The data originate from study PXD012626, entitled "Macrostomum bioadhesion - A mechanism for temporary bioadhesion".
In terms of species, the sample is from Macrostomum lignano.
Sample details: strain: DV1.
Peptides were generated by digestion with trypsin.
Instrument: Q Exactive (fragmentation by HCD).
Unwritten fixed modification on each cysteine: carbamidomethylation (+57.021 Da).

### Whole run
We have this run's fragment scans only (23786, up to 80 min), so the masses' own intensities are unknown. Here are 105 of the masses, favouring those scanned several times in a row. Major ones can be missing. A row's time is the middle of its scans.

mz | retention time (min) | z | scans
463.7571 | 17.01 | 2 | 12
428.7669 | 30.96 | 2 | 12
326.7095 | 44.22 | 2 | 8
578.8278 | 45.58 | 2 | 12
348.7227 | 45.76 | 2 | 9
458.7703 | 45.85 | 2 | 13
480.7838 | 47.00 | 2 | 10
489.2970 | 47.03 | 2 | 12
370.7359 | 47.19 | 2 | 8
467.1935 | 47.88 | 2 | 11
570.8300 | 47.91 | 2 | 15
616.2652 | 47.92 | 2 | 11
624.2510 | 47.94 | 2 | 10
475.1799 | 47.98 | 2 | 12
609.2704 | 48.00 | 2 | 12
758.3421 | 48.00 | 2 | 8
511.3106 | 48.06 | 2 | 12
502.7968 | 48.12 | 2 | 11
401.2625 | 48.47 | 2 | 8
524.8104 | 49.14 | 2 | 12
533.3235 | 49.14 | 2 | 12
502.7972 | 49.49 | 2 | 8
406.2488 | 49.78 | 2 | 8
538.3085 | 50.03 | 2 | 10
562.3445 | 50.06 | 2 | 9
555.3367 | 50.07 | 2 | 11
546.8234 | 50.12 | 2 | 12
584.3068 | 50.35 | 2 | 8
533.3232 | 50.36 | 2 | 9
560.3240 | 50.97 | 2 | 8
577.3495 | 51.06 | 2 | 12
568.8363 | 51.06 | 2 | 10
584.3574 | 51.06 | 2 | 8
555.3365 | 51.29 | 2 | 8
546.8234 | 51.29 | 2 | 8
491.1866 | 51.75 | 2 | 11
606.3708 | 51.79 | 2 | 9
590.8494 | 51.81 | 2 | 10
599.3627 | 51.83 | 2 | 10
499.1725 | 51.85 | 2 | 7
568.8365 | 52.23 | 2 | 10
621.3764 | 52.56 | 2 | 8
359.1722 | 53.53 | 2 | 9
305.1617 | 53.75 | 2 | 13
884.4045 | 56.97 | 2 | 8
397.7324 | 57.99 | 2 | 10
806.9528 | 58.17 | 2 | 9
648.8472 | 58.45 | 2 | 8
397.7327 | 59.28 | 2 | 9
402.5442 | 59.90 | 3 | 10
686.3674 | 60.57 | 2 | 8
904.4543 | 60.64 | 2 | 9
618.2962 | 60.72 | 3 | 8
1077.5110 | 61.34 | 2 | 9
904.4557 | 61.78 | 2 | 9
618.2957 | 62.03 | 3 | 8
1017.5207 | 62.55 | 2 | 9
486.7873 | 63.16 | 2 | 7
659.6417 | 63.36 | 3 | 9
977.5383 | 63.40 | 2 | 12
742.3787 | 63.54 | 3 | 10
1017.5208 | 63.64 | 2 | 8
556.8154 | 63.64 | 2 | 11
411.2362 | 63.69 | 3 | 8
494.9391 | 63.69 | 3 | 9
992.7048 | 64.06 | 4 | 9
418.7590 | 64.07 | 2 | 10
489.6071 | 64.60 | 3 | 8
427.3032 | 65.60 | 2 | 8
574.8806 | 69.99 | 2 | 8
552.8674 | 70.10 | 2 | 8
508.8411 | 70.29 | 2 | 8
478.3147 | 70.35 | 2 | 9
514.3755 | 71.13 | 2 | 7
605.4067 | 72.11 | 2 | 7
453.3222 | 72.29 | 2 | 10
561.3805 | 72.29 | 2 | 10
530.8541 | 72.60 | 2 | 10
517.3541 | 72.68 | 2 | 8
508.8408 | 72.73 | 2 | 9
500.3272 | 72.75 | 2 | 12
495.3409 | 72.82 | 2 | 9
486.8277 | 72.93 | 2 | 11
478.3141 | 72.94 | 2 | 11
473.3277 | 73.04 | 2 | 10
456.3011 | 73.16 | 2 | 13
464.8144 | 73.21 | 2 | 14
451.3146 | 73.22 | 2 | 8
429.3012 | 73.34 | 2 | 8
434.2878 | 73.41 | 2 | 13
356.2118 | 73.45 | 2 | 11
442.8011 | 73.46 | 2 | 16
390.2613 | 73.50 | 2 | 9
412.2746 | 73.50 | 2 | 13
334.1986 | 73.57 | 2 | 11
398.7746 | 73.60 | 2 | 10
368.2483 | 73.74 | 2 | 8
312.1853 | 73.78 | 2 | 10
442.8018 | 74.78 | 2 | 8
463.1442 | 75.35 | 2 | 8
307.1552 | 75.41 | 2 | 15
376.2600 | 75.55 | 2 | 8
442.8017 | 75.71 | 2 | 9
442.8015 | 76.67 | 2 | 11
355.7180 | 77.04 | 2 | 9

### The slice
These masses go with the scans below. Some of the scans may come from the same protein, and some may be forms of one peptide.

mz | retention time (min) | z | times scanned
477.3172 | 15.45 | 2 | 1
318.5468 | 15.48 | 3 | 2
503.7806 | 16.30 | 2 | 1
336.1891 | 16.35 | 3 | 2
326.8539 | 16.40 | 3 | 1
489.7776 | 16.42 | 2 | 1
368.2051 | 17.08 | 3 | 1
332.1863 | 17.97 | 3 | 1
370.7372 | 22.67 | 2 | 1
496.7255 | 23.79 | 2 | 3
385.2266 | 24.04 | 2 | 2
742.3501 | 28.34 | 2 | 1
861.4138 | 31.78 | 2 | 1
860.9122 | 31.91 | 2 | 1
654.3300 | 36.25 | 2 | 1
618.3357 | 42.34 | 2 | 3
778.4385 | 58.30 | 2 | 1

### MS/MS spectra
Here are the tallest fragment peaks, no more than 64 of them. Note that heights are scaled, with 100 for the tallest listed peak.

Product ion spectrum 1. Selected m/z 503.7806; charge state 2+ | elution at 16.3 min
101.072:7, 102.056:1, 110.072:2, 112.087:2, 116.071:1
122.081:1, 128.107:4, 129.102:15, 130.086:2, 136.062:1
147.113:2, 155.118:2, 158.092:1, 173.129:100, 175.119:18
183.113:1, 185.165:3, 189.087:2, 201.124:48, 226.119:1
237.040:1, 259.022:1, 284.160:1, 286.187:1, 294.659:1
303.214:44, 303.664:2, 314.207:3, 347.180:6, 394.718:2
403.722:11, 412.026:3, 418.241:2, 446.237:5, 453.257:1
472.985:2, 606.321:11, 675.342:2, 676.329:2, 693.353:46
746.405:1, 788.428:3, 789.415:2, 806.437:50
Sequences that fit:
1) TVISTSDKR (near certain)
Source protein: phosphoenolpyruvate carboxykinase (GTP) (BOX15_Mlig014597g1, A0A267GPT6)
Interpreted peaks:
101.072:7 (none), 102.056:1 (none), 110.072:2 (none), 112.087:2 (Imm-R-NH3), 116.071:1 (none)
122.081:1 (none), 128.107:4 (none), 129.102:15 (none), 130.086:2 (none), 136.062:1 (none)
147.113:2 (none), 155.118:2 (none), 158.092:1 (y1-NH3), 173.129:100 (a2), 175.119:18 (y1)
183.113:1 (b2-H2O), 185.165:3 (none), 189.087:2 (int. ST), 201.124:48 (b2), 226.119:1 (none)
237.040:1 (none), 259.022:1 (none), 284.160:1 (none), 286.187:1 (y2-NH3), 294.659:1 (y5-H2O 2+)
303.214:44 (y2), 303.664:2 (y5 2+), 314.207:3 (b3), 347.180:6 (y6 2+), 394.718:2 (y7-H2O 2+)
403.722:11 (y7 2+), 412.026:3 (none), 418.241:2 (y3), 446.237:5 (none), 453.257:1 (y8 2+)
472.985:2 (none), 606.321:11 (y5), 675.342:2 (y6-H2O), 676.329:2 (y6-NH3), 693.353:46 (y6)
746.405:1 (none), 788.428:3 (y7-H2O), 789.415:2 (y7-NH3), 806.437:50 (y7)

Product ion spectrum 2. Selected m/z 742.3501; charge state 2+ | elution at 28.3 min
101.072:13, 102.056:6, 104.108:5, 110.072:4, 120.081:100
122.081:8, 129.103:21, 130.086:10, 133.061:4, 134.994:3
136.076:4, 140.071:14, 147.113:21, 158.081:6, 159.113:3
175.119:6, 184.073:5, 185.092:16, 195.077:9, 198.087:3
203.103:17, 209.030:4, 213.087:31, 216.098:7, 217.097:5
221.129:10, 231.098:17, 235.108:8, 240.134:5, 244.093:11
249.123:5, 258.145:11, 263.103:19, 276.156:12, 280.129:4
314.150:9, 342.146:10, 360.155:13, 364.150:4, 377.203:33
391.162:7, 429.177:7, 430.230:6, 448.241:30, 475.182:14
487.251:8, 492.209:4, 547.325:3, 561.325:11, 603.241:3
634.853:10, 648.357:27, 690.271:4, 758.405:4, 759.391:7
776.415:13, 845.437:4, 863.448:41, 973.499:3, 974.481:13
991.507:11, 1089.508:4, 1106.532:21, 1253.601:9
Sequences that fit:
1) ETFDQSQSLATEK (near certain)
Source protein: VWFA domain-containing protein (A0A1I8I9X3)
Interpreted peaks:
101.072:13 (Imm-Q), 102.056:6 (a1), 104.108:5 (none), 110.072:4 (none), 120.081:100 (Imm-F)
122.081:8 (none), 129.103:21 (y1-H2O), 130.086:10 (y1-NH3), 133.061:4 (none), 134.994:3 (none)
136.076:4 (none), 140.071:14 (none), 147.113:21 (y1), 158.081:6 (none), 159.113:3 (none)
175.119:6 (none), 184.073:5 (none), 185.092:16 (none), 195.077:9 (none), 198.087:3 (int. QS-H2O)
203.103:17 (a2), 209.030:4 (none), 213.087:31 (b2-H2O), 216.098:7 (int. QS), 217.097:5 (none)
221.129:10 (int. TF-CO), 231.098:17 (b2), 235.108:8 (int. FD-CO), 240.134:5 (none), 244.093:11 (int. DQ)
249.123:5 (int. TF), 258.145:11 (y2-H2O), 263.103:19 (int. FD), 276.156:12 (y2), 280.129:4 (none)
314.150:9 (none), 342.146:10 (none), 360.155:13 (b3-H2O), 364.150:4 (int. TFD), 377.203:33 (y3)
391.162:7 (int. FDQ), 429.177:7 (none), 430.230:6 (y4-H2O), 448.241:30 (y4), 475.182:14 (b4-H2O)
487.251:8 (y9-H2O 2+), 492.209:4 (int. TFDQ), 547.325:3 (none), 561.325:11 (y5), 603.241:3 (b5-H2O)
634.853:10 (none), 648.357:27 (y6), 690.271:4 (b6-H2O), 758.405:4 (y7-H2O), 759.391:7 (y7-NH3)
776.415:13 (y7), 845.437:4 (y8-H2O), 863.448:41 (y8), 973.499:3 (y9-H2O), 974.481:13 (y9-NH3)
991.507:11 (y9), 1089.508:4 (y10-NH3), 1106.532:21 (y10), 1253.601:9 (y11)

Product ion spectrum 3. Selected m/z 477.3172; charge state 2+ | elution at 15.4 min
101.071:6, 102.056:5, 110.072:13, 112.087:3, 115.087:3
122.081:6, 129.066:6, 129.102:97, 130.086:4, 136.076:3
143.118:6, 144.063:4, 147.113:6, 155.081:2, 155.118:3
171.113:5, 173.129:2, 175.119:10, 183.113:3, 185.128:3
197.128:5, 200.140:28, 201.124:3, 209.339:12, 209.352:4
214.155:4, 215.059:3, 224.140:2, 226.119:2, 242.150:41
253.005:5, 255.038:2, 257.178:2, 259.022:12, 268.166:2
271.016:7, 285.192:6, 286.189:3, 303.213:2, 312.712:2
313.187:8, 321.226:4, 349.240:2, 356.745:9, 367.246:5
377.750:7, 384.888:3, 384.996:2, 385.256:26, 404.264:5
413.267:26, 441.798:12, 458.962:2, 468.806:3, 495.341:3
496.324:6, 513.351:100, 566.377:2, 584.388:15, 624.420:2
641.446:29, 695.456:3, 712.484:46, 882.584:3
Sequences that fit:
1) AGIAKPLRK (near certain)
Source protein: phosphoenolpyruvate carboxykinase (GTP) (BOX15_Mlig014597g1, A0A267GPT6)
Interpreted peaks:
101.071:6 (a2), 102.056:5 (none), 110.072:13 (none), 112.087:3 (Imm-R-NH3), 115.087:3 (none)
122.081:6 (none), 129.066:6 (b2), 129.102:97 (y1-H2O), 130.086:4 (y1-NH3), 136.076:3 (none)
143.118:6 (int. GI-CO), 144.063:4 (none), 147.113:6 (y1), 155.081:2 (none), 155.118:3 (none)
171.113:5 (int. GI), 173.129:2 (none), 175.119:10 (none), 183.113:3 (none), 185.128:3 (int. IA)
197.128:5 (none), 200.140:28 (int. AK), 201.124:3 (none), 209.339:12 (none), 209.352:4 (none)
214.155:4 (a3), 215.059:3 (none), 224.140:2 (b3-H2O), 226.119:2 (none), 242.150:41 (b3)
253.005:5 (none), 255.038:2 (none), 257.178:2 (y4 2+), 259.022:12 (none), 268.166:2 (none)
271.016:7 (none), 285.192:6 (a4), 286.189:3 (y2-NH3), 303.213:2 (y2), 312.712:2 (y5-NH3 2+)
313.187:8 (b4), 321.226:4 (y5 2+), 349.240:2 (none), 356.745:9 (y6 2+), 367.246:5 (int. PLR)
377.750:7 (none), 384.888:3 (none), 384.996:2 (none), 385.256:26 (none), 404.264:5 (b8 2+)
413.267:26 (none), 441.798:12 (y8 2+), 458.962:2 (none), 468.806:3 (parent-NH3 2+), 495.341:3 (y4-H2O)
496.324:6 (y4-NH3), 513.351:100 (y4), 566.377:2 (none), 584.388:15 (none), 624.420:2 (y5-NH3)
641.446:29 (y5), 695.456:3 (y6-NH3), 712.484:46 (y6), 882.584:3 (y8)

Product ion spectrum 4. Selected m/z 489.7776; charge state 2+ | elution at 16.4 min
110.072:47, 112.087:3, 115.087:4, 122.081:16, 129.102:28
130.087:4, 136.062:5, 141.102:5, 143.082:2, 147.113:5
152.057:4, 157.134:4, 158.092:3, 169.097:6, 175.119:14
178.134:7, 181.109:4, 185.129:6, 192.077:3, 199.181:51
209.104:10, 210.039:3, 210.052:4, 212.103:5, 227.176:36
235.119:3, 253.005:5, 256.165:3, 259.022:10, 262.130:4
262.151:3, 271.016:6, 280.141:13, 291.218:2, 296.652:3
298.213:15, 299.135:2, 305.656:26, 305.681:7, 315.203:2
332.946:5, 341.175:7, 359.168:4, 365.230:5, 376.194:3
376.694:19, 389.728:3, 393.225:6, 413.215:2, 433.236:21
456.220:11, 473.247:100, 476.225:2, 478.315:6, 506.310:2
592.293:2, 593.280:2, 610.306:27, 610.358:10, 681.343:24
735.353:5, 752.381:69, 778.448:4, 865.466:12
Sequences that fit:
1) ILAAHPNSR (near certain)
Source protein: phosphoenolpyruvate carboxykinase (GTP) (BOX15_Mlig014597g1, A0A267GPT6)
Interpreted peaks:
110.072:47 (Imm-H), 112.087:3 (Imm-R-NH3), 115.087:4 (int. AA-CO), 122.081:16 (none), 129.102:28 (none)
130.087:4 (none), 136.062:5 (none), 141.102:5 (none), 143.082:2 (int. AA), 147.113:5 (none)
152.057:4 (none), 157.134:4 (int. LA-CO), 158.092:3 (y1-NH3), 169.097:6 (none), 175.119:14 (y1)
178.134:7 (none), 181.109:4 (int. AH-CO), 185.129:6 (int. LA), 192.077:3 (none), 199.181:51 (a2)
209.104:10 (int. AH), 210.039:3 (none), 210.052:4 (none), 212.103:5 (int. PN), 227.176:36 (b2)
235.119:3 (int. HP), 253.005:5 (none), 256.165:3 (int. LAA), 259.022:10 (none), 262.130:4 (none)
262.151:3 (y2), 271.016:6 (none), 280.141:13 (int. AAH), 291.218:2 (none), 296.652:3 (y5-H2O 2+)
298.213:15 (b3), 299.135:2 (int. PNS), 305.656:26 (y5 2+), 305.681:7 (none), 315.203:2 (none)
332.946:5 (none), 341.175:7 (y6 2+), 359.168:4 (y3-NH3), 365.230:5 (none), 376.194:3 (y3)
376.694:19 (y7 2+), 389.728:3 (none), 393.225:6 (int. LAAH), 413.215:2 (none), 433.236:21 (y8 2+)
456.220:11 (y4-NH3), 473.247:100 (y4), 476.225:2 (none), 478.315:6 (a5), 506.310:2 (b5)
592.293:2 (y5-H2O), 593.280:2 (y5-NH3), 610.306:27 (y5), 610.358:10 (none), 681.343:24 (y6)
735.353:5 (y7-NH3), 752.381:69 (y7), 778.448:4 (none), 865.466:12 (y8)

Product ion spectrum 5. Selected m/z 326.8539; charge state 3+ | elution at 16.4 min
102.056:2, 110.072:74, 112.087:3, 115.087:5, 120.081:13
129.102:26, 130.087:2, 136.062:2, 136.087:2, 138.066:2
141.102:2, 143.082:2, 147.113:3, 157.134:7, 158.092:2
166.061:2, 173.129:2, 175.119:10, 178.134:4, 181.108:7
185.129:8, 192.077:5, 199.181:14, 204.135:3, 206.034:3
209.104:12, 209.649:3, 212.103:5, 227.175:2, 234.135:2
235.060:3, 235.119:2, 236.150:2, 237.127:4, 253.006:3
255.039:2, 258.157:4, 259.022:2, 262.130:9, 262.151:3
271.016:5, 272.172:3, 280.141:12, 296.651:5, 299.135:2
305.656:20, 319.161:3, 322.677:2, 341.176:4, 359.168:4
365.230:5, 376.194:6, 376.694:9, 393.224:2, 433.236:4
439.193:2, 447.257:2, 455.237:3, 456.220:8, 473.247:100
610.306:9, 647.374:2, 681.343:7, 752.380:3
Same neutral mass as scan 4, in a different charge state and at about the same time. Shared peaks include scan 4's y4, y5, y5 2+, y6, y6 2+, y7, y7 2+ and y8 2+.
Sequences that fit:
1) ILAAHPNSR (near certain)
Source protein: phosphoenolpyruvate carboxykinase (GTP) (BOX15_Mlig014597g1, A0A267GPT6)
Interpreted peaks:
102.056:2 (none), 110.072:74 (Imm-H), 112.087:3 (Imm-R-NH3), 115.087:5 (int. AA-CO), 120.081:13 (none)
129.102:26 (none), 130.087:2 (none), 136.062:2 (none), 136.087:2 (none), 138.066:2 (none)
141.102:2 (none), 143.082:2 (int. AA), 147.113:3 (none), 157.134:7 (int. LA-CO), 158.092:2 (y1-NH3)
166.061:2 (none), 173.129:2 (none), 175.119:10 (y1), 178.134:4 (none), 181.108:7 (int. AH-CO)
185.129:8 (int. LA), 192.077:5 (none), 199.181:14 (a2), 204.135:3 (none), 206.034:3 (none)
209.104:12 (int. AH), 209.649:3 (none), 212.103:5 (int. PN), 227.175:2 (b2), 234.135:2 (none)
235.060:3 (none), 235.119:2 (int. HP), 236.150:2 (none), 237.127:4 (y4 2+), 253.006:3 (none)
255.039:2 (none), 258.157:4 (none), 259.022:2 (none), 262.130:9 (none), 262.151:3 (y2)
271.016:5 (none), 272.172:3 (none), 280.141:12 (int. AAH), 296.651:5 (y5-H2O 2+), 299.135:2 (int. PNS)
305.656:20 (y5 2+), 319.161:3 (none), 322.677:2 (none), 341.176:4 (y6 2+), 359.168:4 (y3-NH3)
365.230:5 (none), 376.194:6 (y3), 376.694:9 (y7 2+), 393.224:2 (int. LAAH), 433.236:4 (y8 2+)
439.193:2 (none), 447.257:2 (none), 455.237:3 (y4-H2O), 456.220:8 (y4-NH3), 473.247:100 (y4)
610.306:9 (y5), 647.374:2 (none), 681.343:7 (y6), 752.380:3 (y7)

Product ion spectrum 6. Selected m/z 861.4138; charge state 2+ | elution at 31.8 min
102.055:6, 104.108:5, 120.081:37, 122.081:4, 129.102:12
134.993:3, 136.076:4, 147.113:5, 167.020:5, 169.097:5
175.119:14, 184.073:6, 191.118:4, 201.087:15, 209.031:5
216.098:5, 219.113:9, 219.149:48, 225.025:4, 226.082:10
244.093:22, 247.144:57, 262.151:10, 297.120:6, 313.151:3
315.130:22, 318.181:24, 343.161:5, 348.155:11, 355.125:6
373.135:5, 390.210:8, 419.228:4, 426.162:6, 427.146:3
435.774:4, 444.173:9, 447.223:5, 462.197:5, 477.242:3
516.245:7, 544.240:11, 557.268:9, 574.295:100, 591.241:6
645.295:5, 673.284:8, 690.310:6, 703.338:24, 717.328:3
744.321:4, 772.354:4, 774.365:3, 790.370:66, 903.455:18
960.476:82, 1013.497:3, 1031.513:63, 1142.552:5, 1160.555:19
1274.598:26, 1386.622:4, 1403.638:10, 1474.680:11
Sequences that fit:
1) VFAENEAGLSEPSGASR as its M+1 isotope (near certain)
Source protein: non-specific serine/threonine protein kinase (BOX15_Mlig034205g3, A0A267EX76)
Interpreted peaks:
102.055:6 (Imm-E), 104.108:5 (none), 120.081:37 (Imm-F), 122.081:4 (none), 129.102:12 (none)
134.993:3 (none), 136.076:4 (none), 147.113:5 (none), 167.020:5 (none), 169.097:5 (none)
175.119:14 (y1), 184.073:6 (none), 191.118:4 (int. FA-CO), 201.087:15 (int. AE), 209.031:5 (none)
216.098:5 (int. SGA), 219.113:9 (int. FA), 219.149:48 (a2), 225.025:4 (none), 226.082:10 (int. EN-H2O)
244.093:22 (int. EN), 247.144:57 (b2), 262.151:10 (y2), 297.120:6 (int. AEN-H2O), 313.151:3 (int. PSGA)
315.130:22 (int. AEN), 318.181:24 (b3), 343.161:5 (none), 348.155:11 (int. FAE), 355.125:6 (int. ENE-H2O)
373.135:5 (int. ENE), 390.210:8 (y4), 419.228:4 (a4), 426.162:6 (none), 427.146:3 (none)
435.774:4 (none), 444.173:9 (int. AENE), 447.223:5 (b4), 462.197:5 (int. FAEN), 477.242:3 (y5)
516.245:7 (none), 544.240:11 (b5-NH3), 557.268:9 (y6-NH3), 574.295:100 (y6), 591.241:6 (none)
645.295:5 (none), 673.284:8 (b6-NH3), 690.310:6 (b6), 703.338:24 (y7), 717.328:3 (none)
744.321:4 (b7-NH3), 772.354:4 (y8-H2O), 774.365:3 (none), 790.370:66 (y8), 903.455:18 (y9)
960.476:82 (y10), 1013.497:3 (y11-H2O), 1031.513:63 (y11), 1142.552:5 (y12-H2O), 1160.555:19 (y12)
1274.598:26 (y13), 1386.622:4 (y14-NH3), 1403.638:10 (y14), 1474.680:11 (y15)

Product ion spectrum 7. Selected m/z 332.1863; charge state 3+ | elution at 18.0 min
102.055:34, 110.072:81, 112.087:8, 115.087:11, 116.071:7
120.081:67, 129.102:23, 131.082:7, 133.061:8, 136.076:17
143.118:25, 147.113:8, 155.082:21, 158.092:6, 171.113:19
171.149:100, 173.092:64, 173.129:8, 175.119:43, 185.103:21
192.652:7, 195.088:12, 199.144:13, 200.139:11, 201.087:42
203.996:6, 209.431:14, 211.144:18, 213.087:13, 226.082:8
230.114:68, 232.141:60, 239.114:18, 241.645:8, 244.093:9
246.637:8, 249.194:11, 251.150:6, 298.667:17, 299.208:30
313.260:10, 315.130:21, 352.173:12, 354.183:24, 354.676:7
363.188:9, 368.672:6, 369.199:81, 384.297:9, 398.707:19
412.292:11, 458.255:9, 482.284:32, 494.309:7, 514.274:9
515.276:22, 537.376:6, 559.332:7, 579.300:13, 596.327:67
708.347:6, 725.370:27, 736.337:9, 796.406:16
Sequences that fit:
1) VVAENLHGR (near certain)
Source protein: non-specific serine/threonine protein kinase (BOX15_Mlig034205g3, A0A267EX76)
Interpreted peaks:
102.055:34 (Imm-E), 110.072:81 (Imm-H), 112.087:8 (Imm-R-NH3), 115.087:11 (none), 116.071:7 (none)
120.081:67 (none), 129.102:23 (none), 131.082:7 (none), 133.061:8 (none), 136.076:17 (none)
143.118:25 (int. VA-CO), 147.113:8 (none), 155.082:21 (none), 158.092:6 (y1-NH3), 171.113:19 (int. VA)
171.149:100 (a2), 173.092:64 (int. AE-CO), 173.129:8 (none), 175.119:43 (y1), 185.103:21 (y3 2+)
192.652:7 (none), 195.088:12 (int. HG), 199.144:13 (b2), 200.139:11 (none), 201.087:42 (int. AE)
203.996:6 (none), 209.431:14 (none), 211.144:18 (none), 213.087:13 (none), 226.082:8 (int. EN-H2O)
230.114:68 (none), 232.141:60 (y2), 239.114:18 (none), 241.645:8 (y4 2+), 244.093:9 (int. EN)
246.637:8 (none), 249.194:11 (none), 251.150:6 (int. LH), 298.667:17 (y5 2+), 299.208:30 (none)
313.260:10 (none), 315.130:21 (int. AEN), 352.173:12 (y3-NH3), 354.183:24 (y6-H2O 2+), 354.676:7 (y6-NH3 2+)
363.188:9 (y6 2+), 368.672:6 (none), 369.199:81 (y3), 384.297:9 (none), 398.707:19 (y7 2+)
412.292:11 (none), 458.255:9 (none), 482.284:32 (y4), 494.309:7 (none), 514.274:9 (none)
515.276:22 (none), 537.376:6 (none), 559.332:7 (none), 579.300:13 (y5-NH3), 596.327:67 (y5)
708.347:6 (y6-NH3), 725.370:27 (y6), 736.337:9 (none), 796.406:16 (y7)

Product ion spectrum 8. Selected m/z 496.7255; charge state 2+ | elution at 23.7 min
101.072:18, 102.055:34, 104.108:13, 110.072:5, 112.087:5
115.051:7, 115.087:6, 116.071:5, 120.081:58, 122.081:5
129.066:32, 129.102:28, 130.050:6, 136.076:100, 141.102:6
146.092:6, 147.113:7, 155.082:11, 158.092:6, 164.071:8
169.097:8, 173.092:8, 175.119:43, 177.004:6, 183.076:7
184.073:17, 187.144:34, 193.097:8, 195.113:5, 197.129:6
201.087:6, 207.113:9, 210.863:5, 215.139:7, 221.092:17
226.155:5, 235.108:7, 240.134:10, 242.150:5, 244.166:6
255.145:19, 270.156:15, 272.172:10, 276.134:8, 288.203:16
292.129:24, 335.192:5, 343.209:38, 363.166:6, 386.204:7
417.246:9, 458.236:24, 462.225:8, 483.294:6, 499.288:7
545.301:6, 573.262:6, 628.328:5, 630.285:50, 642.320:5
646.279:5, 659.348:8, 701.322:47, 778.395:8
Sequences that fit: unassigned
Some peaks fit a peptide that may have been co-isolated: KEQLEAENQELR [z=3] - y1 175.119, y2 288.203, b3 386.204, y3 417.246, b4 499.288, y4 545.301, b5 628.328, y5 659.348

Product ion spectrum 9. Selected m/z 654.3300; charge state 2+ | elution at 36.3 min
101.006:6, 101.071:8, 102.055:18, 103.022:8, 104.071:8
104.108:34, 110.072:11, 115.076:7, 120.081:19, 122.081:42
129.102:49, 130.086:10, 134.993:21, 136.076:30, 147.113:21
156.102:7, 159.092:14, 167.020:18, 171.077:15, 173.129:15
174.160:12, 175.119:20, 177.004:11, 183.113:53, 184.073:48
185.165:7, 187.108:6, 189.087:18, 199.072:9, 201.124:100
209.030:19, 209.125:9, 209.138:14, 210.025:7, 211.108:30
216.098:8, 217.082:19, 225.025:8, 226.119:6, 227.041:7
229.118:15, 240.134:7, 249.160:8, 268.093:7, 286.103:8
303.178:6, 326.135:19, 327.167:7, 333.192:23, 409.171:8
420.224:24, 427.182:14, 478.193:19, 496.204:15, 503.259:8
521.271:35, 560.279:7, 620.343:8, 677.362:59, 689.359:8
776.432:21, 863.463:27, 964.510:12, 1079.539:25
Sequences that fit:
1) EVDTSVGVTSWK (near certain)
Source protein: phosphoenolpyruvate carboxykinase (GTP) (BOX15_Mlig014597g1, A0A267GPT6)
Interpreted peaks:
101.006:6 (none), 101.071:8 (none), 102.055:18 (a1), 103.022:8 (none), 104.071:8 (none)
104.108:34 (none), 110.072:11 (none), 115.076:7 (none), 120.081:19 (none), 122.081:42 (none)
129.102:49 (y1-H2O), 130.086:10 (y1-NH3), 134.993:21 (none), 136.076:30 (none), 147.113:21 (y1)
156.102:7 (none), 159.092:14 (Imm-W), 167.020:18 (none), 171.077:15 (int. TS-H2O), 173.129:15 (none)
174.160:12 (none), 175.119:20 (none), 177.004:11 (none), 183.113:53 (none), 184.073:48 (none)
185.165:7 (none), 187.108:6 (int. SV), 189.087:18 (int. TS), 199.072:9 (int. DT-H2O), 201.124:100 (a2)
209.030:19 (none), 209.125:9 (none), 209.138:14 (none), 210.025:7 (none), 211.108:30 (b2-H2O)
216.098:8 (none), 217.082:19 (int. DT), 225.025:8 (none), 226.119:6 (none), 227.041:7 (none)
229.118:15 (b2), 240.134:7 (none), 249.160:8 (none), 268.093:7 (none), 286.103:8 (none)
303.178:6 (none), 326.135:19 (b3-H2O), 327.167:7 (none), 333.192:23 (y2), 409.171:8 (none)
420.224:24 (y3), 427.182:14 (b4-H2O), 478.193:19 (none), 496.204:15 (none), 503.259:8 (y4-H2O)
521.271:35 (y4), 560.279:7 (none), 620.343:8 (y5), 677.362:59 (y6), 689.359:8 (none)
776.432:21 (y7), 863.463:27 (y8), 964.510:12 (y9), 1079.539:25 (y10)

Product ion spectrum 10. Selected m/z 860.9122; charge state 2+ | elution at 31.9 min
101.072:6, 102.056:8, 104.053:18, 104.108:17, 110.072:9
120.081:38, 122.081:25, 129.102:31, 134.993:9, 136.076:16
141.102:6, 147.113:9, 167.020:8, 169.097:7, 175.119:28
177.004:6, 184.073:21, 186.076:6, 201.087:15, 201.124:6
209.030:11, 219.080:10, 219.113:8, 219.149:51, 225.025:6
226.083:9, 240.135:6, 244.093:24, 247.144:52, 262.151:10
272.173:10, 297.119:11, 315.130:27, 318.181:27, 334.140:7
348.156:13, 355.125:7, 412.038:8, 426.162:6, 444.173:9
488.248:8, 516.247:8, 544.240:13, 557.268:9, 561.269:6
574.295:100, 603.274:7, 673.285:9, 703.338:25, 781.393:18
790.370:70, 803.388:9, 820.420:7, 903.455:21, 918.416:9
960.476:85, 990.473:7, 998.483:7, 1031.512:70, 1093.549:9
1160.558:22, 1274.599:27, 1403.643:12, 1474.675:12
Sequences that fit:
1) VFAENEAGLSEPSGASR (near certain)
Source protein: non-specific serine/threonine protein kinase (BOX15_Mlig034205g3, A0A267EX76)
Interpreted peaks:
101.072:6 (none), 102.056:8 (Imm-E), 104.053:18 (none), 104.108:17 (none), 110.072:9 (none)
120.081:38 (Imm-F), 122.081:25 (none), 129.102:31 (none), 134.993:9 (none), 136.076:16 (none)
141.102:6 (none), 147.113:9 (none), 167.020:8 (none), 169.097:7 (none), 175.119:28 (y1)
177.004:6 (none), 184.073:21 (none), 186.076:6 (none), 201.087:15 (int. AE), 201.124:6 (int. LS)
209.030:11 (none), 219.080:10 (none), 219.113:8 (int. FA), 219.149:51 (a2), 225.025:6 (none)
226.083:9 (int. EN-H2O), 240.135:6 (none), 244.093:24 (int. EN), 247.144:52 (b2), 262.151:10 (y2)
272.173:10 (none), 297.119:11 (int. AEN-H2O), 315.130:27 (int. AEN), 318.181:27 (b3), 334.140:7 (none)
348.156:13 (int. FAE), 355.125:7 (none), 412.038:8 (none), 426.162:6 (none), 444.173:9 (int. AENE)
488.248:8 (none), 516.247:8 (none), 544.240:13 (b5-NH3), 557.268:9 (y6-NH3), 561.269:6 (b5)
574.295:100 (y6), 603.274:7 (none), 673.285:9 (b6-NH3), 703.338:25 (y7), 781.393:18 (none)
790.370:70 (y8), 803.388:9 (none), 820.420:7 (none), 903.455:21 (y9), 918.416:9 (none)
960.476:85 (y10), 990.473:7 (none), 998.483:7 (none), 1031.512:70 (y11), 1093.549:9 (none)
1160.558:22 (y12), 1274.599:27 (y13), 1403.643:12 (y14), 1474.675:12 (y15)

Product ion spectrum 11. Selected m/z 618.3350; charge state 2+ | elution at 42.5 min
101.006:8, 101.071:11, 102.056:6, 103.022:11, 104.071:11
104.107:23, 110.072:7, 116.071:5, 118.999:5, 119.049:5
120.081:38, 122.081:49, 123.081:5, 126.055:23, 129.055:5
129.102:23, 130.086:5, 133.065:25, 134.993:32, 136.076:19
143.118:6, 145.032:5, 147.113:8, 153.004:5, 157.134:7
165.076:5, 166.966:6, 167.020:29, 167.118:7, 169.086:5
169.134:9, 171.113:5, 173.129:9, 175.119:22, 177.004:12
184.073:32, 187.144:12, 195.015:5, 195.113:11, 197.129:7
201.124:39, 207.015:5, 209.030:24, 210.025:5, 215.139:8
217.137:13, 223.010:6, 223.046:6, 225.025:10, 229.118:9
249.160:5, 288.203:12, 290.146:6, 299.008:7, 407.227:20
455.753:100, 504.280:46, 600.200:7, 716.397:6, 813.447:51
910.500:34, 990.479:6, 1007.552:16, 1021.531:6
Sequences that fit:
1) DLPPPVAEELR (near certain)
Source protein: phosphoenolpyruvate carboxykinase (GTP) (BOX15_Mlig014597g1, A0A267GPT6)
Interpreted peaks:
101.006:8 (none), 101.071:11 (none), 102.056:6 (Imm-E), 103.022:11 (none), 104.071:11 (none)
104.107:23 (none), 110.072:7 (none), 116.071:5 (none), 118.999:5 (none), 119.049:5 (none)
120.081:38 (none), 122.081:49 (none), 123.081:5 (none), 126.055:23 (none), 129.055:5 (none)
129.102:23 (none), 130.086:5 (none), 133.065:25 (none), 134.993:32 (none), 136.076:19 (none)
143.118:6 (none), 145.032:5 (none), 147.113:8 (none), 153.004:5 (none), 157.134:7 (none)
165.076:5 (none), 166.966:6 (none), 167.020:29 (none), 167.118:7 (none), 169.086:5 (none)
169.134:9 (none), 171.113:5 (none), 173.129:9 (none), 175.119:22 (y1), 177.004:12 (none)
184.073:32 (none), 187.144:12 (none), 195.015:5 (none), 195.113:11 (none), 197.129:7 (none)
201.124:39 (a2), 207.015:5 (none), 209.030:24 (none), 210.025:5 (none), 215.139:8 (none)
217.137:13 (none), 223.010:6 (none), 223.046:6 (none), 225.025:10 (none), 229.118:9 (b2)
249.160:5 (none), 288.203:12 (y2), 290.146:6 (none), 299.008:7 (none), 407.227:20 (y7 2+)
455.753:100 (y8 2+), 504.280:46 (y9 2+), 600.200:7 (none), 716.397:6 (y6), 813.447:51 (y7)
910.500:34 (y8), 990.479:6 (none), 1007.552:16 (y9), 1021.531:6 (none)

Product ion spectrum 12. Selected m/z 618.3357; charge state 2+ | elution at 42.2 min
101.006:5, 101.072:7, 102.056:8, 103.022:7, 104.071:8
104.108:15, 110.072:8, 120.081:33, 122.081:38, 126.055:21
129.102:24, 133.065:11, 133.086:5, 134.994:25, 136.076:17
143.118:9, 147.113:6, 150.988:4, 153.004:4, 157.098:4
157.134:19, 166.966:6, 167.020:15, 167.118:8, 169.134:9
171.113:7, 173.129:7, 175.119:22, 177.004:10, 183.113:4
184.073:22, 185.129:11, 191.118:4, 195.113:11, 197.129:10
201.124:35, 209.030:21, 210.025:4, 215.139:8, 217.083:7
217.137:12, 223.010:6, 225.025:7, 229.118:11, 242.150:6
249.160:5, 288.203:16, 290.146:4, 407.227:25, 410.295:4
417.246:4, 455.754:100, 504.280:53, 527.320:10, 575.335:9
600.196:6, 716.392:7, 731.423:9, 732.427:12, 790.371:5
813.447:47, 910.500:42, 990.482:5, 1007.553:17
The same precursor as scan 11 and at about the same time. The peaks in common include that scan's y2, y6, y7, y7 2+, y8, y8 2+, y9 and y9 2+.
Sequences that fit:
1) DLPPPVAEELR (near certain)
Source protein: phosphoenolpyruvate carboxykinase (GTP) (BOX15_Mlig014597g1, A0A267GPT6)
Interpreted peaks:
101.006:5 (none), 101.072:7 (none), 102.056:8 (Imm-E), 103.022:7 (none), 104.071:8 (none)
104.108:15 (none), 110.072:8 (none), 120.081:33 (none), 122.081:38 (none), 126.055:21 (none)
129.102:24 (none), 133.065:11 (none), 133.086:5 (none), 134.994:25 (none), 136.076:17 (none)
143.118:9 (int. VA-CO), 147.113:6 (none), 150.988:4 (none), 153.004:4 (none), 157.098:4 (none)
157.134:19 (none), 166.966:6 (none), 167.020:15 (none), 167.118:8 (int. PP-CO), 169.134:9 (int. PV-CO)
171.113:7 (int. VA), 173.129:7 (none), 175.119:22 (y1), 177.004:10 (none), 183.113:4 (none)
184.073:22 (none), 185.129:11 (none), 191.118:4 (none), 195.113:11 (int. PP), 197.129:10 (int. PV)
201.124:35 (a2), 209.030:21 (none), 210.025:4 (none), 215.139:8 (none), 217.083:7 (none)
217.137:12 (none), 223.010:6 (none), 225.025:7 (none), 229.118:11 (b2), 242.150:6 (none)
249.160:5 (none), 288.203:16 (y2), 290.146:4 (none), 407.227:25 (y7 2+), 410.295:4 (none)
417.246:4 (y3), 455.754:100 (y8 2+), 504.280:53 (y9 2+), 527.320:10 (none), 575.335:9 (none)
600.196:6 (none), 716.392:7 (y6), 731.423:9 (none), 732.427:12 (none), 790.371:5 (none)
813.447:47 (y7), 910.500:42 (y8), 990.482:5 (none), 1007.553:17 (y9)

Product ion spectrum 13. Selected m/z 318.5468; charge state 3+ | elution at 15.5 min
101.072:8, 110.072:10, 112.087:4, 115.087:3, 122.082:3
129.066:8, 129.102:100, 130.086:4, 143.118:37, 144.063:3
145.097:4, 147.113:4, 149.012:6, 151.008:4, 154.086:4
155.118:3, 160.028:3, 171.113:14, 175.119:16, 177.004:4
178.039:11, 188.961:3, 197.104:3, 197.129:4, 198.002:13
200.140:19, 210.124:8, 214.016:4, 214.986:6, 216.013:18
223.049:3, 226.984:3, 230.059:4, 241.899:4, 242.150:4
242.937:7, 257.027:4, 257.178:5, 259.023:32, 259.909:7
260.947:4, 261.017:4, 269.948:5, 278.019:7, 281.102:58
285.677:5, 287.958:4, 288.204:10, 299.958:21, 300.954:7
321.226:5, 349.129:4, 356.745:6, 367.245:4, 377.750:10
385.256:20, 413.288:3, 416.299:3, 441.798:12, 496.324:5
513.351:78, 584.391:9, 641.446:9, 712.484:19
The same neutral mass as scan 3, at another charge and at about the same time. Shared peaks include that scan's y1, y4, y4 2+, y5, y5 2+, y6, y6 2+ and y8 2+.
Sequences that fit:
1) AGIAKPLRK (near certain)
Source protein: phosphoenolpyruvate carboxykinase (GTP) (BOX15_Mlig014597g1, A0A267GPT6)
Interpreted peaks:
101.072:8 (a2), 110.072:10 (none), 112.087:4 (Imm-R-NH3), 115.087:3 (none), 122.082:3 (none)
129.066:8 (b2), 129.102:100 (y1-H2O), 130.086:4 (y1-NH3), 143.118:37 (none), 144.063:3 (none)
145.097:4 (none), 147.113:4 (y1), 149.012:6 (none), 151.008:4 (none), 154.086:4 (none)
155.118:3 (none), 160.028:3 (none), 171.113:14 (none), 175.119:16 (none), 177.004:4 (none)
178.039:11 (none), 188.961:3 (none), 197.104:3 (none), 197.129:4 (none), 198.002:13 (none)
200.140:19 (y3-NH3 2+), 210.124:8 (none), 214.016:4 (none), 214.986:6 (none), 216.013:18 (none)
223.049:3 (none), 226.984:3 (none), 230.059:4 (none), 241.899:4 (none), 242.150:4 (b3)
242.937:7 (none), 257.027:4 (none), 257.178:5 (y4 2+), 259.023:32 (none), 259.909:7 (none)
260.947:4 (none), 261.017:4 (none), 269.948:5 (none), 278.019:7 (none), 281.102:58 (none)
285.677:5 (none), 287.958:4 (none), 288.204:10 (none), 299.958:21 (none), 300.954:7 (none)
321.226:5 (y5 2+), 349.129:4 (none), 356.745:6 (y6 2+), 367.245:4 (int. PLR), 377.750:10 (none)
385.256:20 (none), 413.288:3 (y7 2+), 416.299:3 (y3), 441.798:12 (y8 2+), 496.324:5 (y4-NH3)
513.351:78 (y4), 584.391:9 (none), 641.446:9 (y5), 712.484:19 (y6)

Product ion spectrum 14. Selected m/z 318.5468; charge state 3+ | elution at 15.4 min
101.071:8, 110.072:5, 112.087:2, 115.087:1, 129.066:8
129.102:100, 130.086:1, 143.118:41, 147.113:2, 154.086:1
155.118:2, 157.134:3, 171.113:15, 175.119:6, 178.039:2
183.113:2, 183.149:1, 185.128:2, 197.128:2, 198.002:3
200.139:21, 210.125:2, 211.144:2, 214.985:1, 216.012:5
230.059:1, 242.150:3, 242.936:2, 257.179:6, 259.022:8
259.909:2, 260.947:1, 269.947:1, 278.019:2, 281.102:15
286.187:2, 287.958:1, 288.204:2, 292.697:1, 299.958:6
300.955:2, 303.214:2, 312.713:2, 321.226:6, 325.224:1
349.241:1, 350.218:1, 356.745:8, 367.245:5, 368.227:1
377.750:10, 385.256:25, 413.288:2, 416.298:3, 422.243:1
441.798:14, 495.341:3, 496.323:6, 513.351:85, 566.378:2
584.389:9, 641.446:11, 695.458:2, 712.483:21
Same precursor as scan 13 and at about the same time. The peaks in common include that scan's y4, y4 2+, y5, y5 2+, y6, y6 2+, y7 2+ and y8 2+.
Sequences that fit:
1) AGIAKPLRK (near certain)
Source protein: phosphoenolpyruvate carboxykinase (GTP) (BOX15_Mlig014597g1, A0A267GPT6)
Interpreted peaks:
101.071:8 (a2), 110.072:5 (none), 112.087:2 (Imm-R-NH3), 115.087:1 (none), 129.066:8 (b2)
129.102:100 (y1-H2O), 130.086:1 (y1-NH3), 143.118:41 (int. GI-CO), 147.113:2 (y1), 154.086:1 (none)
155.118:2 (none), 157.134:3 (int. IA-CO), 171.113:15 (int. GI), 175.119:6 (none), 178.039:2 (none)
183.113:2 (none), 183.149:1 (int. PL-CO), 185.128:2 (int. IA), 197.128:2 (none), 198.002:3 (none)
200.139:21 (y3-NH3 2+), 210.125:2 (none), 211.144:2 (int. PL), 214.985:1 (none), 216.012:5 (none)
230.059:1 (none), 242.150:3 (b3), 242.936:2 (none), 257.179:6 (y4 2+), 259.022:8 (none)
259.909:2 (none), 260.947:1 (none), 269.947:1 (none), 278.019:2 (none), 281.102:15 (none)
286.187:2 (y2-NH3), 287.958:1 (none), 288.204:2 (none), 292.697:1 (none), 299.958:6 (none)
300.955:2 (none), 303.214:2 (y2), 312.713:2 (y5-NH3 2+), 321.226:6 (y5 2+), 325.224:1 (none)
349.241:1 (none), 350.218:1 (none), 356.745:8 (y6 2+), 367.245:5 (int. PLR), 368.227:1 (none)
377.750:10 (none), 385.256:25 (none), 413.288:2 (y7 2+), 416.298:3 (y3), 422.243:1 (none)
441.798:14 (y8 2+), 495.341:3 (y4-H2O), 496.323:6 (y4-NH3), 513.351:85 (y4), 566.378:2 (none)
584.389:9 (none), 641.446:11 (y5), 695.458:2 (y6-NH3), 712.483:21 (y6)

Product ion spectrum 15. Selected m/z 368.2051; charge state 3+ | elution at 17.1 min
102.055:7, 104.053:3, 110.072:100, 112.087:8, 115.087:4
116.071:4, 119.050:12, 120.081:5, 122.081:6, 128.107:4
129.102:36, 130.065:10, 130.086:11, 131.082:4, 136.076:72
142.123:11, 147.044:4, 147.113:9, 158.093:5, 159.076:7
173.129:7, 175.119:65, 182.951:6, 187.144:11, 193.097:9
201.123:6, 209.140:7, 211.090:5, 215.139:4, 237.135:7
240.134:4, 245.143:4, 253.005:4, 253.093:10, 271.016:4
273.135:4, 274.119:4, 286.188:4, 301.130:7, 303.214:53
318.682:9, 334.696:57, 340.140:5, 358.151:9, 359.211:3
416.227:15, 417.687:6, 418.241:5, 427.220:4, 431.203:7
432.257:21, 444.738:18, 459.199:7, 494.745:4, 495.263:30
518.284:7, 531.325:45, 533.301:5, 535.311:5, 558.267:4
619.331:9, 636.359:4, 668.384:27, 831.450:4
Sequences that fit:
1) ITGYHVEKR (near certain)
Source protein: non-specific serine/threonine protein kinase (BOX15_Mlig034205g3, A0A267EX76)
Interpreted peaks:
102.055:7 (Imm-E), 104.053:3 (none), 110.072:100 (Imm-H), 112.087:8 (Imm-R-NH3), 115.087:4 (none)
116.071:4 (none), 119.050:12 (none), 120.081:5 (none), 122.081:6 (none), 128.107:4 (none)
129.102:36 (none), 130.065:10 (none), 130.086:11 (none), 131.082:4 (int. TG-CO), 136.076:72 (Imm-Y)
142.123:11 (none), 147.044:4 (none), 147.113:9 (none), 158.093:5 (y1-NH3), 159.076:7 (int. TG)
173.129:7 (none), 175.119:65 (y1), 182.951:6 (none), 187.144:11 (a2), 193.097:9 (none)
201.123:6 (none), 209.140:7 (int. HV-CO), 211.090:5 (none), 215.139:4 (b2), 237.135:7 (int. HV)
240.134:4 (none), 245.143:4 (none), 253.005:4 (none), 253.093:10 (none), 271.016:4 (none)
273.135:4 (int. YH-CO), 274.119:4 (none), 286.188:4 (y2-NH3), 301.130:7 (int. YH), 303.214:53 (y2)
318.682:9 (none), 334.696:57 (y5 2+), 340.140:5 (none), 358.151:9 (int. GYH), 359.211:3 (none)
416.227:15 (y6 2+), 417.687:6 (none), 418.241:5 (none), 427.220:4 (none), 431.203:7 (none)
432.257:21 (y3), 444.738:18 (y7 2+), 459.199:7 (int. TGYH), 494.745:4 (none), 495.263:30 (y8 2+)
518.284:7 (none), 531.325:45 (y4), 533.301:5 (none), 535.311:5 (none), 558.267:4 (none)
619.331:9 (none), 636.359:4 (none), 668.384:27 (y5), 831.450:4 (y6)

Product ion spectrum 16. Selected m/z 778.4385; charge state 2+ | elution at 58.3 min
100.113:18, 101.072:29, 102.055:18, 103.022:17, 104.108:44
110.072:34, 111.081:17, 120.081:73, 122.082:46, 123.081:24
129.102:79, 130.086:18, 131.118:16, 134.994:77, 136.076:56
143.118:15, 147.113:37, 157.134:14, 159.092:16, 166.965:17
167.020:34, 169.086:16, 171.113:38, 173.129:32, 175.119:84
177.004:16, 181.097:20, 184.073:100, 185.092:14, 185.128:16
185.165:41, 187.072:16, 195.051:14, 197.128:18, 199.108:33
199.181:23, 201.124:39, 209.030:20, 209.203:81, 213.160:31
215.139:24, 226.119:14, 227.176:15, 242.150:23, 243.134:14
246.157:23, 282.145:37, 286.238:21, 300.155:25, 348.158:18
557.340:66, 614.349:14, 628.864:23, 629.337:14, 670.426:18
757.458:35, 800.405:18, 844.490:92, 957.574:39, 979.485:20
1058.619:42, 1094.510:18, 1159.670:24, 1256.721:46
Sequences that fit:
1) ADIPTTLSSLPTIAR (near certain)
Source protein: phosphoenolpyruvate carboxykinase (GTP) (BOX15_Mlig014597g1, A0A267GPT6)
Interpreted peaks:
100.113:18 (none), 101.072:29 (none), 102.055:18 (none), 103.022:17 (none), 104.108:44 (none)
110.072:34 (none), 111.081:17 (none), 120.081:73 (none), 122.082:46 (none), 123.081:24 (none)
129.102:79 (none), 130.086:18 (none), 131.118:16 (none), 134.994:77 (none), 136.076:56 (none)
143.118:15 (none), 147.113:37 (none), 157.134:14 (none), 159.092:16 (none), 166.965:17 (none)
167.020:34 (none), 169.086:16 (none), 171.113:38 (none), 173.129:32 (none), 175.119:84 (y1)
177.004:16 (none), 181.097:20 (none), 184.073:100 (none), 185.092:14 (none), 185.128:16 (none)
185.165:41 (none), 187.072:16 (b2), 195.051:14 (none), 197.128:18 (none), 199.108:33 (none)
199.181:23 (none), 201.124:39 (none), 209.030:20 (none), 209.203:81 (none), 213.160:31 (none)
215.139:24 (none), 226.119:14 (none), 227.176:15 (none), 242.150:23 (none), 243.134:14 (none)
246.157:23 (y2), 282.145:37 (b3-H2O), 286.238:21 (none), 300.155:25 (b3), 348.158:18 (none)
557.340:66 (y5), 614.349:14 (none), 628.864:23 (y12 2+), 629.337:14 (none), 670.426:18 (y6)
757.458:35 (y7), 800.405:18 (none), 844.490:92 (y8), 957.574:39 (y9), 979.485:20 (none)
1058.619:42 (y10), 1094.510:18 (none), 1159.670:24 (y11), 1256.721:46 (y12)

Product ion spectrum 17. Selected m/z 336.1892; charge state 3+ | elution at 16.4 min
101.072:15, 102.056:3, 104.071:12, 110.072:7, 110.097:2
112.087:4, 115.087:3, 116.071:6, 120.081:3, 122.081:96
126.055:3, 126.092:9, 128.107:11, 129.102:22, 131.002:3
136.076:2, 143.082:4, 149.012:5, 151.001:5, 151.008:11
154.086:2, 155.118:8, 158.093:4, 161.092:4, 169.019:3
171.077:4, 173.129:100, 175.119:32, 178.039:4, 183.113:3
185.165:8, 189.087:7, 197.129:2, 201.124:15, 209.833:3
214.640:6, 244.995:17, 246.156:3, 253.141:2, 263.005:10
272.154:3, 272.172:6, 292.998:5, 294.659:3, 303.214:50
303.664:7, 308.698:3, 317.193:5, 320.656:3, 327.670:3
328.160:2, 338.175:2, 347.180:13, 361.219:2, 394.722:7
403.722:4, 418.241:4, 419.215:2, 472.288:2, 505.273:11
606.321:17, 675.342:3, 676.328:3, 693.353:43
The same neutral mass as scan 1, in a different charge state and at about the same time. Shared peaks include that scan's y1, y2, y3, y5, y5 2+, y6, y6 2+ and y7 2+.
Sequences that fit:
1) TVISTSDKR (near certain)
Source protein: phosphoenolpyruvate carboxykinase (GTP) (BOX15_Mlig014597g1, A0A267GPT6)
Interpreted peaks:
101.072:15 (none), 102.056:3 (none), 104.071:12 (none), 110.072:7 (none), 110.097:2 (none)
112.087:4 (Imm-R-NH3), 115.087:3 (none), 116.071:6 (none), 120.081:3 (none), 122.081:96 (none)
126.055:3 (none), 126.092:9 (none), 128.107:11 (none), 129.102:22 (none), 131.002:3 (none)
136.076:2 (none), 143.082:4 (none), 149.012:5 (none), 151.001:5 (none), 151.008:11 (none)
154.086:2 (none), 155.118:8 (none), 158.093:4 (y1-NH3), 161.092:4 (int. ST-CO), 169.019:3 (none)
171.077:4 (int. ST-H2O), 173.129:100 (a2), 175.119:32 (y1), 178.039:4 (none), 183.113:3 (b2-H2O)
185.165:8 (none), 189.087:7 (int. ST), 197.129:2 (none), 201.124:15 (b2), 209.833:3 (none)
214.640:6 (none), 244.995:17 (none), 246.156:3 (none), 253.141:2 (y4 2+), 263.005:10 (none)
272.154:3 (none), 272.172:6 (none), 292.998:5 (none), 294.659:3 (y5-H2O 2+), 303.214:50 (y2)
303.664:7 (y5 2+), 308.698:3 (none), 317.193:5 (none), 320.656:3 (none), 327.670:3 (none)
328.160:2 (none), 338.175:2 (y6-H2O 2+), 347.180:13 (y6 2+), 361.219:2 (none), 394.722:7 (none)
403.722:4 (y7 2+), 418.241:4 (y3), 419.215:2 (none), 472.288:2 (none), 505.273:11 (y4)
606.321:17 (y5), 675.342:3 (y6-H2O), 676.328:3 (y6-NH3), 693.353:43 (y6)

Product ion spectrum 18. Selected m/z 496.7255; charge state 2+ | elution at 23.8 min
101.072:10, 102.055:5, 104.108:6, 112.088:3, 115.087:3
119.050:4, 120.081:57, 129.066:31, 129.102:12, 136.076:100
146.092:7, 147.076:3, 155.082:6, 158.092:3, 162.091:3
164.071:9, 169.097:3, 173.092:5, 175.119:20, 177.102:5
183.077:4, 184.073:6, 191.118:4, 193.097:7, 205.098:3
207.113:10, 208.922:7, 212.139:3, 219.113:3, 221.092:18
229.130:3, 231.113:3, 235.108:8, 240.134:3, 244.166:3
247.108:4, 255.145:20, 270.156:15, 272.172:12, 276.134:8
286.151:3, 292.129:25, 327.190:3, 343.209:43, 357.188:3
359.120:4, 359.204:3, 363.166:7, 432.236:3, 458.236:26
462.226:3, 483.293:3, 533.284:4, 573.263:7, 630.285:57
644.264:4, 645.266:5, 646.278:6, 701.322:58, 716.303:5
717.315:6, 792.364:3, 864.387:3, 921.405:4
Sequences that fit:
1) EAGSDTWAR (likely)
Source protein: non-specific serine/threonine protein kinase (BOX15_Mlig034205g3, A0A267EX76), if the peptide is right
Interpreted peaks:
101.072:10 (none), 102.055:5 (a1), 104.108:6 (none), 112.088:3 (Imm-R-NH3), 115.087:3 (none)
119.050:4 (none), 120.081:57 (none), 129.066:31 (none), 129.102:12 (none), 136.076:100 (none)
146.092:7 (none), 147.076:3 (none), 155.082:6 (none), 158.092:3 (y1-NH3), 162.091:3 (none)
164.071:9 (none), 169.097:3 (none), 173.092:5 (a2), 175.119:20 (y1), 177.102:5 (none)
183.077:4 (b2-H2O), 184.073:6 (none), 191.118:4 (none), 193.097:7 (none), 205.098:3 (none)
207.113:10 (none), 208.922:7 (none), 212.139:3 (none), 219.113:3 (none), 221.092:18 (none)
229.130:3 (y2-NH3), 231.113:3 (none), 235.108:8 (none), 240.134:3 (none), 244.166:3 (none)
247.108:4 (none), 255.145:20 (none), 270.156:15 (none), 272.172:12 (none), 276.134:8 (none)
286.151:3 (none), 292.129:25 (none), 327.190:3 (none), 343.209:43 (none), 357.188:3 (none)
359.120:4 (none), 359.204:3 (none), 363.166:7 (none), 432.236:3 (y3), 458.236:26 (none)
462.226:3 (none), 483.293:3 (none), 533.284:4 (y4), 573.263:7 (none), 630.285:57 (none)
644.264:4 (none), 645.266:5 (none), 646.278:6 (none), 701.322:58 (none), 716.303:5 (none)
717.315:6 (none), 792.364:3 (y7), 864.387:3 (none), 921.405:4 (none)

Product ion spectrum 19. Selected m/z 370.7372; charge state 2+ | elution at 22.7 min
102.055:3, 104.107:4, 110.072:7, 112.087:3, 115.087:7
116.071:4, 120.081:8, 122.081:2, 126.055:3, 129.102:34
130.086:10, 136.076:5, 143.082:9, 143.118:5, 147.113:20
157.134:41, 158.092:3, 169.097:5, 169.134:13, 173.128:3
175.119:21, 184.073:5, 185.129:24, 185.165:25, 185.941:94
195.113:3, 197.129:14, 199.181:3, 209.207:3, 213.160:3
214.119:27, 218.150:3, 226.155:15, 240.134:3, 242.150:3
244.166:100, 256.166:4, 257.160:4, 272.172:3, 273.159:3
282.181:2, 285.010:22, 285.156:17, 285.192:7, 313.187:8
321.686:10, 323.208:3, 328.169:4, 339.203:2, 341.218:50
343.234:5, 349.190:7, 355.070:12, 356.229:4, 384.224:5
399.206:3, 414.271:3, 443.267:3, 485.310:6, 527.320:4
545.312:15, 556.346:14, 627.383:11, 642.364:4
Sequences that fit:
1) LAAAAVPK (near certain)
Source protein: Proline dehydrogenase (BOX15_Mlig004029g3, A0A267H5V9)
Interpreted peaks:
102.055:3 (none), 104.107:4 (none), 110.072:7 (none), 112.087:3 (none), 115.087:7 (none)
116.071:4 (none), 120.081:8 (none), 122.081:2 (none), 126.055:3 (none), 129.102:34 (y1-H2O)
130.086:10 (y1-NH3), 136.076:5 (none), 143.082:9 (none), 143.118:5 (none), 147.113:20 (y1)
157.134:41 (a2), 158.092:3 (none), 169.097:5 (none), 169.134:13 (none), 173.128:3 (none)
175.119:21 (none), 184.073:5 (none), 185.129:24 (b2), 185.165:25 (none), 185.941:94 (none)
195.113:3 (none), 197.129:14 (none), 199.181:3 (none), 209.207:3 (none), 213.160:3 (none)
214.119:27 (int. AAA), 218.150:3 (none), 226.155:15 (y2-H2O), 240.134:3 (none), 242.150:3 (int. AAV)
244.166:100 (y2), 256.166:4 (b3), 257.160:4 (none), 272.172:3 (none), 273.159:3 (none)
282.181:2 (none), 285.010:22 (none), 285.156:17 (int. AAAA), 285.192:7 (none), 313.187:8 (int. AAAV)
321.686:10 (none), 323.208:3 (none), 328.169:4 (none), 339.203:2 (int. AAVP), 341.218:50 (none)
343.234:5 (y3), 349.190:7 (none), 355.070:12 (none), 356.229:4 (none), 384.224:5 (none)
399.206:3 (none), 414.271:3 (y4), 443.267:3 (none), 485.310:6 (y5), 527.320:4 (none)
545.312:15 (none), 556.346:14 (y6), 627.383:11 (y7), 642.364:4 (none)

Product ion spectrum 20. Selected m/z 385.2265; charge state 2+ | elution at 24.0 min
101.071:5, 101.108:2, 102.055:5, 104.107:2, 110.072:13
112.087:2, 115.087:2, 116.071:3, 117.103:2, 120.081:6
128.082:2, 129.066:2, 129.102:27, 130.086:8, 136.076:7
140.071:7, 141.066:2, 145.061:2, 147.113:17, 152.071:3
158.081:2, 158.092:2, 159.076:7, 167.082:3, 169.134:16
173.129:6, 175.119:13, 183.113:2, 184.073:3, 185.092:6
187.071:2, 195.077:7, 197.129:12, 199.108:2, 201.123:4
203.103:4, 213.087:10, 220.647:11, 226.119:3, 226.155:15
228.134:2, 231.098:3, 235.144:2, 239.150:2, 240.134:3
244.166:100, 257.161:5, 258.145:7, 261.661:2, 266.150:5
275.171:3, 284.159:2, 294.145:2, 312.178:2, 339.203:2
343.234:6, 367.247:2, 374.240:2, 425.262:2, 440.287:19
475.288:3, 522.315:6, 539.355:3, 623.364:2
Sequences that fit:
1) ETVPVPK (very likely)
Source protein: phosphoenolpyruvate carboxykinase (GTP) (BOX15_Mlig014597g1, A0A267GPT6)
Interpreted peaks:
101.071:5 (none), 101.108:2 (Imm-K), 102.055:5 (a1), 104.107:2 (none), 110.072:13 (none)
112.087:2 (none), 115.087:2 (none), 116.071:3 (none), 117.103:2 (none), 120.081:6 (none)
128.082:2 (none), 129.066:2 (none), 129.102:27 (y1-H2O), 130.086:8 (y1-NH3), 136.076:7 (none)
140.071:7 (none), 141.066:2 (none), 145.061:2 (none), 147.113:17 (y1), 152.071:3 (none)
158.081:2 (none), 158.092:2 (none), 159.076:7 (none), 167.082:3 (none), 169.134:16 (int. VP-CO)
173.129:6 (int. TV-CO), 175.119:13 (none), 183.113:2 (int. TV-H2O), 184.073:3 (none), 185.092:6 (none)
187.071:2 (none), 195.077:7 (none), 197.129:12 (int. VP), 199.108:2 (none), 201.123:4 (int. TV)
203.103:4 (a2), 213.087:10 (b2-H2O), 220.647:11 (y4 2+), 226.119:3 (none), 226.155:15 (y2-H2O)
228.134:2 (none), 231.098:3 (b2), 235.144:2 (none), 239.150:2 (none), 240.134:3 (none)
244.166:100 (y2), 257.161:5 (none), 258.145:7 (none), 261.661:2 (none), 266.150:5 (none)
275.171:3 (none), 284.159:2 (none), 294.145:2 (none), 312.178:2 (none), 339.203:2 (none)
343.234:6 (y3), 367.247:2 (none), 374.240:2 (none), 425.262:2 (none), 440.287:19 (y4)
475.288:3 (none), 522.315:6 (none), 539.355:3 (y5), 623.364:2 (none)

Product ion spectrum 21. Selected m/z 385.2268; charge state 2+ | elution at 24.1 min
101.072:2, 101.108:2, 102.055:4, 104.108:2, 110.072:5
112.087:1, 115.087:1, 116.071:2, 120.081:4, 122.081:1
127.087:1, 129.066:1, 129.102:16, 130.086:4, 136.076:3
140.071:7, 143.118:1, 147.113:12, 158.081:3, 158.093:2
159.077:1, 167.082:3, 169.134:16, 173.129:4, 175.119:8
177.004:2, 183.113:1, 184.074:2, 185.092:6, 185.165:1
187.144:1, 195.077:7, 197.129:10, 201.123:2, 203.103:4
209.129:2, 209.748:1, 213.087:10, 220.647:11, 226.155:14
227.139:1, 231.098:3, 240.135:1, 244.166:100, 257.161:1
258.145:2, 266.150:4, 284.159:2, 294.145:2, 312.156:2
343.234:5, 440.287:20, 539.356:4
Same precursor as scan 20 and at about the same time. Recurring here: scan 20's b2, y1, y2, y3, y4, y4 2+ and y5.
Sequences that fit:
1) ETVPVPK (near certain)
Source protein: phosphoenolpyruvate carboxykinase (GTP) (BOX15_Mlig014597g1, A0A267GPT6)
Interpreted peaks:
101.072:2 (none), 101.108:2 (Imm-K), 102.055:4 (a1), 104.108:2 (none), 110.072:5 (none)
112.087:1 (none), 115.087:1 (none), 116.071:2 (none), 120.081:4 (none), 122.081:1 (none)
127.087:1 (none), 129.066:1 (none), 129.102:16 (y1-H2O), 130.086:4 (y1-NH3), 136.076:3 (none)
140.071:7 (none), 143.118:1 (none), 147.113:12 (y1), 158.081:3 (none), 158.093:2 (none)
159.077:1 (none), 167.082:3 (none), 169.134:16 (int. VP-CO), 173.129:4 (int. TV-CO), 175.119:8 (none)
177.004:2 (none), 183.113:1 (int. TV-H2O), 184.074:2 (none), 185.092:6 (none), 185.165:1 (none)
187.144:1 (none), 195.077:7 (none), 197.129:10 (int. VP), 201.123:2 (int. TV), 203.103:4 (a2)
209.129:2 (none), 209.748:1 (none), 213.087:10 (b2-H2O), 220.647:11 (y4 2+), 226.155:14 (y2-H2O)
227.139:1 (y2-NH3), 231.098:3 (b2), 240.135:1 (none), 244.166:100 (y2), 257.161:1 (none)
258.145:2 (none), 266.150:4 (none), 284.159:2 (none), 294.145:2 (none), 312.156:2 (b3-H2O)
343.234:5 (y3), 440.287:20 (y4), 539.356:4 (y5)

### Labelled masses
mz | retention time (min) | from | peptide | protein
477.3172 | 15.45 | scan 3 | AGIAKPLRK | phosphoenolpyruvate carboxykinase (GTP) (A0A267GPT6)
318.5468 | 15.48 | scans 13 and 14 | AGIAKPLRK | phosphoenolpyruvate carboxykinase (GTP) (A0A267GPT6)
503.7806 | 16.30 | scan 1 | TVISTSDKR | phosphoenolpyruvate carboxykinase (GTP) (A0A267GPT6)
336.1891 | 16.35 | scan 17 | TVISTSDKR | phosphoenolpyruvate carboxykinase (GTP) (A0A267GPT6)
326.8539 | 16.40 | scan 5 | ILAAHPNSR | phosphoenolpyruvate carboxykinase (GTP) (A0A267GPT6)
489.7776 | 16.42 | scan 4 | ILAAHPNSR | phosphoenolpyruvate carboxykinase (GTP) (A0A267GPT6)
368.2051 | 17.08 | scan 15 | ITGYHVEKR | non-specific serine/threonine protein kinase (A0A267EX76)
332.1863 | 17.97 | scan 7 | VVAENLHGR | non-specific serine/threonine protein kinase (A0A267EX76)
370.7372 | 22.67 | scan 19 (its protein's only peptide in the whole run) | LAAAAVPK | Proline dehydrogenase (A0A267H5V9) (rests on one peptide)
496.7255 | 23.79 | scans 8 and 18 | EAGSDTWAR (uncertain) | non-specific serine/threonine protein kinase (A0A267EX76), if the peptide is right
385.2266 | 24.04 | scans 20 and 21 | ETVPVPK | phosphoenolpyruvate carboxykinase (GTP) (A0A267GPT6)
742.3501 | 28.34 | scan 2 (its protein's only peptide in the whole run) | ETFDQSQSLATEK | VWFA domain-containing protein (A0A1I8I9X3) (rests on one peptide)
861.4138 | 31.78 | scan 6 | VFAENEAGLSEPSGASR as its M+1 isotope | non-specific serine/threonine protein kinase (A0A267EX76)
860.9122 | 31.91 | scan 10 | VFAENEAGLSEPSGASR | non-specific serine/threonine protein kinase (A0A267EX76)
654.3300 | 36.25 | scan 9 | EVDTSVGVTSWK | phosphoenolpyruvate carboxykinase (GTP) (A0A267GPT6)
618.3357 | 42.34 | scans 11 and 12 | DLPPPVAEELR | phosphoenolpyruvate carboxykinase (GTP) (A0A267GPT6)
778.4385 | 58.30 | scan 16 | ADIPTTLSSLPTIAR | phosphoenolpyruvate carboxykinase (GTP) (A0A267GPT6)

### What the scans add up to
- Scans 1, 3, 4, 5, 9, 11, 12, 13, 14, 16, 17, 20 and 21: 7 peptides of phosphoenolpyruvate carboxykinase (GTP) (BOX15_Mlig014597g1, A0A267GPT6). These scans cover residues 28-42, 77-85, 106-121, 392-403, 413-421 and 620-630 of its 640 residues.
- Scans 6, 7, 10 and 15: 3 peptides of non-specific serine/threonine protein kinase (BOX15_Mlig034205g3, A0A267EX76). These scans cover residues 3458-3466, 3501-3517 and 3796-3804 of its 3914 residues. Scan 18 may belong here too.